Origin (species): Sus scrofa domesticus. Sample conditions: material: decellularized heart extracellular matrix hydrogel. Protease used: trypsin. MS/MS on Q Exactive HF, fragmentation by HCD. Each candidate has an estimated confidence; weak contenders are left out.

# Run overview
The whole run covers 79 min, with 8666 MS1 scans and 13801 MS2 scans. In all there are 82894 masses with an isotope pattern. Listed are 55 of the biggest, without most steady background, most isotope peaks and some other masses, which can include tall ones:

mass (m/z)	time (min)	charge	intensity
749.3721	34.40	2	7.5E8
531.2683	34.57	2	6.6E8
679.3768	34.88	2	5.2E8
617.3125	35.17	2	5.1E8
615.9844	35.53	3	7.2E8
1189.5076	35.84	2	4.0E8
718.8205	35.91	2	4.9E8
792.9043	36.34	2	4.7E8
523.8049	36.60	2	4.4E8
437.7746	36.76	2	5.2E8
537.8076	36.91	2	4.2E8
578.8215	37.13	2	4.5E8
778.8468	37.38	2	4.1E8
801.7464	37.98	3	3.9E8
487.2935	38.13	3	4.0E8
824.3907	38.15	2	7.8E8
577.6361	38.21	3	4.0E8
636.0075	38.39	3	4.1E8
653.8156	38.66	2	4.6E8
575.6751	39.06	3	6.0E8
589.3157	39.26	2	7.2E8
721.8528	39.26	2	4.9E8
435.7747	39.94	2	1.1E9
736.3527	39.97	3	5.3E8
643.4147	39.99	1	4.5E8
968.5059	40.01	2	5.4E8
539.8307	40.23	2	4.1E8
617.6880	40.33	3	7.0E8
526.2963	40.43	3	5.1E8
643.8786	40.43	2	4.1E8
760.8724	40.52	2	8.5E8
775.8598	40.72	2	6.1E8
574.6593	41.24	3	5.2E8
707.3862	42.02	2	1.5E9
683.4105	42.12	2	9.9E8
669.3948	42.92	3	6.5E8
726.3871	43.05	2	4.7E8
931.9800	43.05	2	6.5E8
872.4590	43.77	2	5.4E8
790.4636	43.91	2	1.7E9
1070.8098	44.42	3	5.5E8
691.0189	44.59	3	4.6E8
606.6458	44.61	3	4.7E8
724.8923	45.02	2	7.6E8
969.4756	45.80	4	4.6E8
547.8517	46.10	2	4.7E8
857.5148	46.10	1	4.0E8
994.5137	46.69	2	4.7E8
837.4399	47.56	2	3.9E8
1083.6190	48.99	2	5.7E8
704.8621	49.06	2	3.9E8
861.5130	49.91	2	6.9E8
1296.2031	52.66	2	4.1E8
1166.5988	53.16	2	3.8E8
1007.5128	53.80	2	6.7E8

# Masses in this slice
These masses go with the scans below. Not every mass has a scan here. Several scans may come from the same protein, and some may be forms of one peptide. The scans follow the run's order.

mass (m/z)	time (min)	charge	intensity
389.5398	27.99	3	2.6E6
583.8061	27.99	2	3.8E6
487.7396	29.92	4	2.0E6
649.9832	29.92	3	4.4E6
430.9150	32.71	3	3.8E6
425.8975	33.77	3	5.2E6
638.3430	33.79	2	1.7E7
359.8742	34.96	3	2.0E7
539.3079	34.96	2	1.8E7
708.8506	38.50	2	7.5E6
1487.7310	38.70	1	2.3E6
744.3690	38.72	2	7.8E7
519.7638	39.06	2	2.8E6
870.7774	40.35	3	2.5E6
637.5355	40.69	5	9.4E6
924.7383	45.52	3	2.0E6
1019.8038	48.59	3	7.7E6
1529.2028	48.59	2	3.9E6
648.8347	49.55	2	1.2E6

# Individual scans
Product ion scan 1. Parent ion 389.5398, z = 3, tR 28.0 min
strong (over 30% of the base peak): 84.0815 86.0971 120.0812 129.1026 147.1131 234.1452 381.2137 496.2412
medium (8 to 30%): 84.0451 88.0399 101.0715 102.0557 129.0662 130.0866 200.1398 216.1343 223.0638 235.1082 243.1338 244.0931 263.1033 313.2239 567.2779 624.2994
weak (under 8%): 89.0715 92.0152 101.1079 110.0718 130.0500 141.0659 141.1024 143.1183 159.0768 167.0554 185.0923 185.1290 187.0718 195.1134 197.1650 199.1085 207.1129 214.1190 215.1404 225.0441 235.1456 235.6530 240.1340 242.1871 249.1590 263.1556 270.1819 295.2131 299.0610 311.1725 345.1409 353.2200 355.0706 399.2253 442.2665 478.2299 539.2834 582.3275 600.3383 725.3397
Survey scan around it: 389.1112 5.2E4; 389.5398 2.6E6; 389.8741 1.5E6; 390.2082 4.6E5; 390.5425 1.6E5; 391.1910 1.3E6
Peak assignments:
| m/z | ion |
|---|---|
| 84.0451 | immonium E-H2O |
| 84.0815 | immonium K-NH3 |
| 86.0971 | immonium L/I |
| 88.0399 | immonium D |
| 101.0715 | internal GA-CO |
| 101.1079 | immonium K |
| 102.0557 | immonium E |
| 120.0812 | immonium F |
| 129.0662 | internal GA |
| 129.1026 | y1-H2O |
| 130.0866 | y1-NH3 |
| 141.0659 | internal TG-H2O |
| 147.1131 | y1 |
| 159.0768 | internal TG |
| 187.0718 | internal AD |
| 200.1398 | b2 |
| 207.1129 | internal FS-CO |
| 215.1404 | internal IE-CO |
| 216.1343 | y2-H2O |
| 234.1452 | y2 |
| 235.1082 | internal FS |
| 242.1871 | internal KI |
| 243.1338 | internal IE |
| 244.0931 | internal GAD |
| 263.1033 | internal DF |
| 263.1556 | b5-H2O^2 |
| 295.2131 | b3-H2O |
| 313.2239 | b3 |
| 345.1409 | internal TGAD |
| 381.2137 | y3 |
| 442.2665 | b4 |
| 478.2299 | y4-H2O |
| 496.2412 | y4 |
| 539.2834 | y10-H2O^2 |
| 567.2779 | y5 |
| 582.3275 | b6-H2O |
| 600.3383 | b6 |
| 624.2994 | y6 |
Match: AKIETGADFSK
Certainty: 0.99

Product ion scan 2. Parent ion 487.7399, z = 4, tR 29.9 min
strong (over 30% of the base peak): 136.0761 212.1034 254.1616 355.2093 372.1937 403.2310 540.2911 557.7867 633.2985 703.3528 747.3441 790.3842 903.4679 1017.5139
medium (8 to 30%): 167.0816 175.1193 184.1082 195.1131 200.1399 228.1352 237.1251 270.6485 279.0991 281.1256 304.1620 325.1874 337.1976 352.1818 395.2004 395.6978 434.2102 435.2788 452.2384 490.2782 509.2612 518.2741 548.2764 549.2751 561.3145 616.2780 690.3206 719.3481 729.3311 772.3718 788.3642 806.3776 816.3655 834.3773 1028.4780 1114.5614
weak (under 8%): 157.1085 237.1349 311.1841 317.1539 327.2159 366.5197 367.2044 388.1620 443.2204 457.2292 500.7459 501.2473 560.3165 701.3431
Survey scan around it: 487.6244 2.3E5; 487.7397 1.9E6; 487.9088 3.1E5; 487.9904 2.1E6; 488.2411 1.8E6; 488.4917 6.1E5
Peak assignments:
| m/z | ion |
|---|---|
| 136.0761 | immonium Y |
| 157.1085 | y1-H2O |
| 175.1193 | y1 |
| 184.1082 | internal PN-CO |
| 200.1399 | internal NL-CO |
| 212.1034 | internal PN |
| 228.1352 | internal NL |
| 237.1349 | b2-NH3 |
| 254.1616 | b2 |
| 270.6485 | y4^2 |
| 279.0991 | internal YD |
| 304.1620 | y2 |
| 317.1539 | b5^2 |
| 325.1874 | internal PNL |
| 327.2159 | a3 |
| 337.1976 | b3-H2O |
| 352.1818 | y5^2 |
| 355.2093 | b3 |
| 372.1937 | y9^3 |
| 388.1620 | internal SYH |
| 395.6978 | y6^2 |
| 403.2310 | y3 |
| 452.2384 | y7^2 |
| 490.2782 | a4 |
| 500.7459 | y8-NH3^2 |
| 501.2473 | b4-NH3 |
| 509.2612 | y8^2 |
| 518.2741 | b4 |
| 540.2911 | y4 |
| 549.2751 | y9-NH3^2 |
| 557.7867 | y9^2 |
| 616.2780 | b5-NH3 |
| 633.2985 | b5 |
| 690.3206 | b6 |
| 703.3528 | y5 |
| 719.3481 | a7 |
| 729.3311 | b7-H2O |
| 747.3441 | b7 |
| 772.3718 | y6-H2O |
| 788.3642 | y14-H2O^2 |
| 790.3842 | y6 |
| 806.3776 | a8 |
| 816.3655 | b8-H2O |
| 834.3773 | b8 |
| 903.4679 | y7 |
| 1017.5139 | y8 |
| 1114.5614 | y9 |
Match: RPTYDGGSPNLSYHVER
Certainty: 0.99

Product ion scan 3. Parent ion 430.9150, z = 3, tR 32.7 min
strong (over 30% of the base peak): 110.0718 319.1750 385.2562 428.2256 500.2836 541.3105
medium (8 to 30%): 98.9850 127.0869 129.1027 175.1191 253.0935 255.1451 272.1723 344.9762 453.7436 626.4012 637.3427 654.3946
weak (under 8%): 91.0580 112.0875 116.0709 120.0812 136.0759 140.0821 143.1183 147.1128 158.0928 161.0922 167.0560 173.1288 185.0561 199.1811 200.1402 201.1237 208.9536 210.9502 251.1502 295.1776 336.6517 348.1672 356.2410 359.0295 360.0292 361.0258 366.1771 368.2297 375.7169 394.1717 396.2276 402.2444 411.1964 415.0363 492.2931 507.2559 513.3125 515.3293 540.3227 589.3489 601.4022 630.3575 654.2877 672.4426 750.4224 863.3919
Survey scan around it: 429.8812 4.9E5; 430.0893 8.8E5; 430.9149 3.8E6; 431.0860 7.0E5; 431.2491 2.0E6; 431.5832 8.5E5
Peak assignments:
| m/z | ion |
|---|---|
| 110.0718 | immonium H |
| 112.0875 | immonium R-NH3 |
| 158.0928 | y1-NH3 |
| 175.1191 | y1 |
| 251.1502 | internal IH |
| 253.0935 | internal HD |
| 255.1451 | y2-NH3 |
| 272.1723 | y2 |
| 319.1750 | y5^2 |
| 366.1771 | internal IHD |
| 368.2297 | y3-NH3 |
| 375.7169 | y6^2 |
| 385.2562 | y3 |
| 396.2276 | b6^2 |
| 411.1964 | b3-NH3 |
| 428.2256 | b3 |
| 453.7436 | b7^2 |
| 500.2836 | y4 |
| 513.3125 | a4 |
| 541.3105 | b4 |
| 626.4012 | a5 |
| 637.3427 | y5 |
| 654.3946 | b5 |
| 750.4224 | y6 |
Match: (cam)-RVDIIHDLPR
Certainty: 0.65

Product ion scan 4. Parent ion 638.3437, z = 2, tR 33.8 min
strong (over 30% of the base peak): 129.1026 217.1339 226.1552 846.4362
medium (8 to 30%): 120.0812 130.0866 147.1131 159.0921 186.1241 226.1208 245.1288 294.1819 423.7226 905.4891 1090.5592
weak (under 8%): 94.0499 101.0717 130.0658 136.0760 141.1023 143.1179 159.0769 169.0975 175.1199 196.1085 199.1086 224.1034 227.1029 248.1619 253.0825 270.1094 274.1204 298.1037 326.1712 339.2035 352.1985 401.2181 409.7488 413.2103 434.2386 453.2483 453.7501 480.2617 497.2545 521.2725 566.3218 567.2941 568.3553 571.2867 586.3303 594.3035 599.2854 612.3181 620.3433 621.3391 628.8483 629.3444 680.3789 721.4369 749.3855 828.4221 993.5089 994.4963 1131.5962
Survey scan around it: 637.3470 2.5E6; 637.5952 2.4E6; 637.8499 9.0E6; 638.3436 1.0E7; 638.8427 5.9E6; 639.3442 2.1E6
Peak assignments:
| m/z | ion |
|---|---|
| 120.0812 | immonium F |
| 129.1026 | y1-H2O |
| 130.0866 | y1-NH3 |
| 147.1131 | y1 |
| 159.0921 | immonium W |
| 169.0975 | b2-NH3 |
| 186.1241 | b2 |
| 248.1619 | y2 |
| 326.1712 | internal PEV |
| 423.7226 | y7^2 |
| 434.2386 | y3 |
| 497.2545 | y8^2 |
| 521.2725 | y4 |
| 599.2854 | internal PEVSW |
| 620.3433 | y5 |
| 749.3855 | y6 |
| 828.4221 | y7-H2O |
| 846.4362 | y7 |
| 993.5089 | y8 |
| 1090.5592 | y9 |
Match: GKPFPEVSWTK
Certainty: 0.99

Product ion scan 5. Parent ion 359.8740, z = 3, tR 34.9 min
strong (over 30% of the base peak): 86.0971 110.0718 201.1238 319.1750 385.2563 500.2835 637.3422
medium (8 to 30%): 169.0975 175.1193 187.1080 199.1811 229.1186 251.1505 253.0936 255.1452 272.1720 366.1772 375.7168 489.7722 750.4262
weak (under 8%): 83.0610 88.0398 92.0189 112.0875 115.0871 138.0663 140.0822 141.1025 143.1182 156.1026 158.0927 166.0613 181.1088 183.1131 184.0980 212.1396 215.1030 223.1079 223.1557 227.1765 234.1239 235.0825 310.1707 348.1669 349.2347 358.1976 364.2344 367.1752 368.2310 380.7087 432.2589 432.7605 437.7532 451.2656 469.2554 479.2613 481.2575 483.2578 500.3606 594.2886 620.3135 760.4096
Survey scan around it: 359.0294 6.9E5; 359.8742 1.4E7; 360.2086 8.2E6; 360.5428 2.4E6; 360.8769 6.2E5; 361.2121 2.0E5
Peak assignments:
| m/z | ion |
|---|---|
| 86.0971 | immonium L/I |
| 88.0398 | immonium D |
| 110.0718 | immonium H |
| 112.0875 | immonium R-NH3 |
| 158.0927 | y1-NH3 |
| 175.1193 | y1 |
| 187.1080 | a2 |
| 199.1811 | internal II-CO |
| 201.1238 | internal DI-CO |
| 215.1030 | b2 |
| 223.1557 | internal IH-CO |
| 227.1765 | internal II |
| 229.1186 | internal DI |
| 251.1505 | internal IH |
| 253.0936 | internal HD |
| 255.1452 | y2-NH3 |
| 272.1720 | y2 |
| 319.1750 | y5^2 |
| 364.2344 | internal IIH |
| 366.1772 | internal IHD |
| 368.2310 | y3-NH3 |
| 375.7168 | y6^2 |
| 385.2563 | y3 |
| 432.2589 | y7^2 |
| 479.2613 | internal DIIH |
| 481.2575 | y8-NH3^2 |
| 483.2578 | y4-NH3 |
| 489.7722 | y8^2 |
| 500.2835 | y4 |
| 620.3135 | y5-NH3 |
| 637.3422 | y5 |
| 750.4262 | y6 |
Match: VDIIHDLPR
Certainty: 0.99

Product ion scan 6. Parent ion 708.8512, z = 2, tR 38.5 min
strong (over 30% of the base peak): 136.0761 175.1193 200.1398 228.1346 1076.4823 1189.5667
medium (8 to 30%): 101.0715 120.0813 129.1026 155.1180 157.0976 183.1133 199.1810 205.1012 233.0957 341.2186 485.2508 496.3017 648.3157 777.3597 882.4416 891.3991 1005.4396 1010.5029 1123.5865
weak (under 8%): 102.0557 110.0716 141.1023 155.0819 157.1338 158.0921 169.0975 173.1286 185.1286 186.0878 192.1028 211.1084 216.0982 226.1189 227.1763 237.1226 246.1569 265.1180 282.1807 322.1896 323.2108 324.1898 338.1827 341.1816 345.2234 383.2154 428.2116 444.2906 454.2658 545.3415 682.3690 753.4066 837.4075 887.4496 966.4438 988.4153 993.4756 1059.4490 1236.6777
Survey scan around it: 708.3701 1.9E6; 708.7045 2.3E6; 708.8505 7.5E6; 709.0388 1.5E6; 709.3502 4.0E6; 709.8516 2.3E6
Peak assignments:
| m/z | ion |
|---|---|
| 102.0557 | immonium E |
| 120.0813 | immonium F |
| 136.0761 | immonium Y |
| 157.1338 | internal LA-CO |
| 158.0921 | y1-NH3 |
| 175.1193 | y1 |
| 185.1286 | internal LA |
| 186.0878 | internal AN |
| 199.1810 | internal LL-CO |
| 200.1398 | a2 |
| 211.1084 | b2-NH3 |
| 227.1763 | internal LL |
| 228.1346 | b2 |
| 322.1896 | y2 |
| 323.2108 | b3-H2O |
| 324.1898 | b3-NH3 |
| 341.2186 | b3 |
| 485.2508 | y3 |
| 648.3157 | y4 |
| 777.3597 | y5 |
| 891.3991 | y6 |
| 988.4153 | y7-NH3 |
| 1005.4396 | y7 |
| 1059.4490 | y8-NH3 |
| 1076.4823 | y8 |
| 1189.5667 | y9 |
Match: NLLANNEYYFR
Certainty: 0.99

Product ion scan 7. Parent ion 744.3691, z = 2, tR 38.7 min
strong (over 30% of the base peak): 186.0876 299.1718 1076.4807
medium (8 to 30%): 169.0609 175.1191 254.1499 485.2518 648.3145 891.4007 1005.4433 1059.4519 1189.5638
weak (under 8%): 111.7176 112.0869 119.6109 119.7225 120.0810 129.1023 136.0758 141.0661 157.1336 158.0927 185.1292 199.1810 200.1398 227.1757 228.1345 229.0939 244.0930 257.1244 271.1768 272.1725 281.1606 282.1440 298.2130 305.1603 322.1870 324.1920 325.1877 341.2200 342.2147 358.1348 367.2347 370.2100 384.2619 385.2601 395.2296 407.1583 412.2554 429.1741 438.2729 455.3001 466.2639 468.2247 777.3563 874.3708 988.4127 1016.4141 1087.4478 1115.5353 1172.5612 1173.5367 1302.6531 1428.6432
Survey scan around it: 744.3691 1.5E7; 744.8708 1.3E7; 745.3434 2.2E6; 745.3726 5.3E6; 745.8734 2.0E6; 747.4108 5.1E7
Compared with scan 6, this peptide measures about 71.04 Da heavier. The peaks in common include scan 6's y2, y3, y4, y5, y6, y7, y8 and y9. Shifted by that mass: scan 6's b2 to 299.1718 (b3 here), b3 to 412.2554 (b4 here).
Peak assignments:
| m/z | ion |
|---|---|
| 112.0869 | immonium R-NH3 |
| 120.0810 | immonium F |
| 136.0758 | immonium Y |
| 157.1336 | internal LA-CO |
| 158.0927 | a2 |
| 169.0609 | b2-NH3 |
| 175.1191 | y1 |
| 185.1292 | internal LA |
| 186.0876 | b2 |
| 199.1810 | internal LL-CO |
| 200.1398 | internal NL-CO |
| 227.1757 | internal LL |
| 228.1345 | internal NL |
| 229.0939 | internal NN |
| 244.0930 | internal NE |
| 271.1768 | a3 |
| 281.1606 | b3-H2O |
| 282.1440 | b3-NH3 |
| 298.2130 | internal LLA |
| 299.1718 | b3 |
| 305.1603 | y2-NH3 |
| 322.1870 | y2 |
| 341.2200 | internal NLL |
| 358.1348 | internal NNE |
| 384.2619 | a4 |
| 395.2296 | b4-NH3 |
| 407.1583 | internal NEY |
| 412.2554 | b4 |
| 429.1741 | internal ANNE |
| 466.2639 | b5-NH3 |
| 468.2247 | y3-NH3 |
| 485.2518 | y3 |
| 648.3145 | y4 |
| 777.3563 | y5 |
| 874.3708 | y6-NH3 |
| 891.4007 | y6 |
| 988.4127 | y7-NH3 |
| 1005.4433 | y7 |
| 1059.4519 | y8-NH3 |
| 1076.4807 | y8 |
| 1189.5638 | y9 |
| 1302.6531 | y10 |
Match: ANLLANNEYYFR
Certainty: 0.99

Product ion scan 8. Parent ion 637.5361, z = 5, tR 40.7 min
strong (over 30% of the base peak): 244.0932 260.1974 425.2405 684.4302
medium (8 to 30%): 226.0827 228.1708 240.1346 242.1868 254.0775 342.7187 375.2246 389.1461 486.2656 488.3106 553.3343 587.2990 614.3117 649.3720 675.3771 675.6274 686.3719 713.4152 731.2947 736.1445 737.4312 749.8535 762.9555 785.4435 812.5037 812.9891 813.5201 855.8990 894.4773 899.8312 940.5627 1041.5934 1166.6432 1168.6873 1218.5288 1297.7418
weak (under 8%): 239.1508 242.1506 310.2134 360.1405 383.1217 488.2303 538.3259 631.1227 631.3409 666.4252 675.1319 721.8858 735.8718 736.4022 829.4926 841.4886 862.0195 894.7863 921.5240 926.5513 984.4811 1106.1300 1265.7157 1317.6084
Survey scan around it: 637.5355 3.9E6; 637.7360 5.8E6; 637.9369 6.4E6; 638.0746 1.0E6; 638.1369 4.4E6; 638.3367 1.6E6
Peak assignments:
| m/z | ion |
|---|---|
| 226.0827 | b2-H2O |
| 228.1708 | internal VK |
| 242.1506 | internal LQ |
| 242.1868 | y2-H2O |
| 244.0932 | b2 |
| 260.1974 | y2 |
| 310.2134 | internal PVL |
| 342.7187 | y6^2 |
| 360.1405 | internal TEE |
| 375.2246 | y3 |
| 389.1461 | internal SDW |
| 425.2405 | internal PVLD |
| 488.3106 | y4 |
| 538.3259 | internal PVLDL |
| 649.3720 | y11^2 |
| 666.4252 | y6-H2O |
| 684.4302 | y6 |
| 713.4152 | y12^2 |
| 737.4312 | y19^3 |
| 762.9555 | y13^2 |
| 862.0195 | y15^2 |
| 899.8312 | y23^3 |
| 926.5513 | y16^2 |
| 1041.5934 | y18^2 |
| 1168.6873 | y10 |
| 1297.7418 | y11 |
Match: NEGGESDWVKTEEVVVKEDLQKPVLDLK
Certainty: 0.99

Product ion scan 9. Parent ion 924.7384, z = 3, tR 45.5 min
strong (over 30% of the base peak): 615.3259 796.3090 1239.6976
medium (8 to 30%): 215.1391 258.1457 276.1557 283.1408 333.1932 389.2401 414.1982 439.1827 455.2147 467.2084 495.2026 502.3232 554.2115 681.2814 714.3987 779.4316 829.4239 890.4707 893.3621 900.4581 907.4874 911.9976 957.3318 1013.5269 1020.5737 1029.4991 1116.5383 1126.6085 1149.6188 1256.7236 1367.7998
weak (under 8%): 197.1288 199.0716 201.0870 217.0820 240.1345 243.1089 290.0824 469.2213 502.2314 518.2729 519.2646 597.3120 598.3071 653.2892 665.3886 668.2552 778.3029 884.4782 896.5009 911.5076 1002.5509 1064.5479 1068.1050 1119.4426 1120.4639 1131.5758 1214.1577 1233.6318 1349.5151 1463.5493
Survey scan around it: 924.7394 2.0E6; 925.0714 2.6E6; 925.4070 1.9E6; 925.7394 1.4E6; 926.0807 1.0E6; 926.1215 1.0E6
Peak assignments:
| m/z | ion |
|---|---|
| 197.1288 | internal TL-H2O |
| 215.1391 | internal TL |
| 243.1089 | internal QN |
| 258.1457 | y2-H2O |
| 276.1557 | y2 |
| 290.0824 | internal C(cam)E |
| 389.2401 | y3 |
| 439.1827 | internal DPPE |
| 467.2084 | a4 |
| 495.2026 | b4 |
| 502.3232 | y4 |
| 554.2115 | internal PPEDD |
| 653.2892 | a5 |
| 665.3886 | y5 |
| 681.2814 | b5 |
| 778.3029 | b6-H2O |
| 779.4316 | y6 |
| 796.3090 | b6 |
| 890.4707 | y7-NH3 |
| 893.3621 | b7 |
| 907.4874 | y7 |
| 1020.5737 | y8 |
| 1149.6188 | y9 |
| 1349.5151 | b11 |
| 1463.5493 | b13 |
Match: C(pyrocam)TLHWDPPEDDGGC(cam)EIQNYILEK
Certainty: 0.70

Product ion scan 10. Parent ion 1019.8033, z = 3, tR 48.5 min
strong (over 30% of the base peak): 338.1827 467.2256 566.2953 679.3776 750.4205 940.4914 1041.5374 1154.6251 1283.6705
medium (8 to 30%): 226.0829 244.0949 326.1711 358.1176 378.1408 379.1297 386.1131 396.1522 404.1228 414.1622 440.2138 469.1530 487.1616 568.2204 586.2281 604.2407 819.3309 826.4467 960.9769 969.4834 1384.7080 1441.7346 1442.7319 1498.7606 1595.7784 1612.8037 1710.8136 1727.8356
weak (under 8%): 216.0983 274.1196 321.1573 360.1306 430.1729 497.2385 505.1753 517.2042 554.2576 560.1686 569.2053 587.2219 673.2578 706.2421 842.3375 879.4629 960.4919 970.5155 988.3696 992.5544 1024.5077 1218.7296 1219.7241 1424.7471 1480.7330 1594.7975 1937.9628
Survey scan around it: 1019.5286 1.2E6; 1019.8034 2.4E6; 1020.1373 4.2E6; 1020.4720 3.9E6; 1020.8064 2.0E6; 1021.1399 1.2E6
Peak assignments:
| m/z | ion |
|---|---|
| 216.0983 | a2 |
| 226.0829 | b2-H2O |
| 244.0949 | b2 |
| 274.1196 | internal SW |
| 321.1573 | y2-NH3 |
| 326.1711 | internal PLD |
| 338.1827 | y2 |
| 386.1131 | b3-H2O |
| 404.1228 | b3 |
| 430.1729 | internal WEN |
| 440.2138 | internal NPLD |
| 467.2256 | y3 |
| 487.1616 | b4-H2O |
| 497.2385 | internal PLDNG |
| 505.1753 | b4 |
| 517.2042 | internal SWEN |
| 554.2576 | internal PLDNGG |
| 566.2953 | y4 |
| 586.2281 | b5-H2O |
| 587.2219 | b5-NH3 |
| 604.2407 | b5 |
| 673.2578 | b6-H2O |
| 679.3776 | y5 |
| 826.4467 | y6 |
| 940.4914 | y7 |
| 960.4919 | y17-H2O^2 |
| 960.9769 | y17-NH3^2 |
| 969.4834 | y17^2 |
| 1024.5077 | y8-NH3 |
| 1041.5374 | y8 |
| 1154.6251 | y9 |
| 1283.6705 | y10 |
| 1384.7080 | y11 |
| 1441.7346 | y12 |
| 1442.7319 | y12 isotope |
| 1480.7330 | y13-H2O |
| 1498.7606 | y13 |
| 1594.7975 | y14-H2O |
| 1595.7784 | y14-NH3 |
| 1612.8037 | y14 |
| 1710.8136 | y15-NH3 |
| 1727.8356 | y15 |
| 1937.9628 | y17 |
Match: ENC(cam)TVSWENPLDNGGTEITNFIVEYR
Certainty: 0.99

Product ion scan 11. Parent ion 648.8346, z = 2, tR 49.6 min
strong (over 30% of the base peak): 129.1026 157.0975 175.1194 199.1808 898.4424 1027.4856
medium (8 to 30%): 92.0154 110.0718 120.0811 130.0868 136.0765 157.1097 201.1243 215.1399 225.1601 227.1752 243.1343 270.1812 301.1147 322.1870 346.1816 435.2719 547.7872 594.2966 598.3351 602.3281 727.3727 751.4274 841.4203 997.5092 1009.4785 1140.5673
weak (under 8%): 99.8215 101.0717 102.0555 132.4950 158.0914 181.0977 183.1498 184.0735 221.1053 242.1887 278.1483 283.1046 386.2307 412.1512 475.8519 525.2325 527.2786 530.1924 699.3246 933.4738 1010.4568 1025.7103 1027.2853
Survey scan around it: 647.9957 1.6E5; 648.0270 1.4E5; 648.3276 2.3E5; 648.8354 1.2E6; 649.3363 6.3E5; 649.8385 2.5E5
Peak assignments:
| m/z | ion |
|---|---|
| 102.0555 | immonium E |
| 120.0811 | immonium F |
| 129.1026 | a1 |
| 136.0765 | immonium Y |
| 157.0975 | b1 |
| 157.1097 | y1-H2O |
| 158.0914 | y1-NH3 |
| 175.1194 | y1 |
| 215.1399 | internal IE-CO |
| 242.1887 | a2 |
| 243.1343 | internal IE |
| 270.1812 | b2 |
| 283.1046 | internal EGN-H2O |
| 301.1147 | internal EGN |
| 322.1870 | y2 |
| 435.2719 | y3 |
| 598.3351 | y4 |
| 699.3246 | b6 |
| 727.3727 | y5 |
| 841.4203 | y6 |
| 898.4424 | y7 |
| 1009.4785 | y8-H2O |
| 1010.4568 | y8-NH3 |
| 1027.4856 | y8 |
| 1140.5673 | y9 |
Match: (carb)-LIEGNEYIFR
Certainty: 0.45
Runners-up: (carb)-LLEGNEYIFR, 0.45
The sequence fits with Ile and with Leu.

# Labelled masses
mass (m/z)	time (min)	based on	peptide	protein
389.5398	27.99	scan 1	AKIETGADFSK	Titin (A0A8D0P1X1)
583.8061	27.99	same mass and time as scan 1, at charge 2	AKIETGADFSK	Titin (A0A8D0P1X1)
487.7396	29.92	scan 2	RPTYDGGSPNLSYHVER	Titin (A0A8D0P1X1)
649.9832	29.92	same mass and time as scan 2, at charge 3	RPTYDGGSPNLSYHVER	Titin (A0A8D0P1X1)
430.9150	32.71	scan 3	(cam)-RVDIIHDLPR (uncertain)	Titin (A0A8D0P1X1), if the peptide is right
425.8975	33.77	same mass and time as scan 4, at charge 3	GKPFPEVSWTK	Titin (A0A8D0P1X1)
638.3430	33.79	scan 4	GKPFPEVSWTK	Titin (A0A8D0P1X1)
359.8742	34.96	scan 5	VDIIHDLPR	Titin (A0A8D0P1X1)
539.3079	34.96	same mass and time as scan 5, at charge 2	VDIIHDLPR	Titin (A0A8D0P1X1)
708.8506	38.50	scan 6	NLLANNEYYFR	Titin (A0A8D0P1X1)
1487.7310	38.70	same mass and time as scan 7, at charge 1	ANLLANNEYYFR	Titin (A0A8D0P1X1)
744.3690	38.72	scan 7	ANLLANNEYYFR	Titin (A0A8D0P1X1)
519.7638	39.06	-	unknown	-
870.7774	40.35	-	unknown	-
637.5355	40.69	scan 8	NEGGESDWVKTEEVVVKEDLQKPVLDLK	Titin (A0A8D0P1X1)
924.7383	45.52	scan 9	C(pyrocam)TLHWDPPEDDGGC(cam)EIQNYILEK (uncertain)	Titin (A0A8D0P1X1), if the peptide is right
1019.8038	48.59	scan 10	ENC(cam)TVSWENPLDNGGTEITNFIVEYR	Titin (A0A8D0P1X1)
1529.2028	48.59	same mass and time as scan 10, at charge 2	ENC(cam)TVSWENPLDNGGTEITNFIVEYR	Titin (A0A8D0P1X1)
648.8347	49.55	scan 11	(carb)-LIEGNEYIFR (I or L uncertain)	Titin (A0A8D0P1X1)

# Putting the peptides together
- Scans 1, 2, 4, 5, 6, 7, 8, 10 and 11: 9 peptides of Titin (A0A8D0P1X1). These scans cover residues 11563-11571, 11624-11649, 11670-11681, 11731-11747, 11787-11814, 11835-11845, 11858-11868 and 11968-11977 of its 27034 residues. Scans 3 and 9 may belong here too.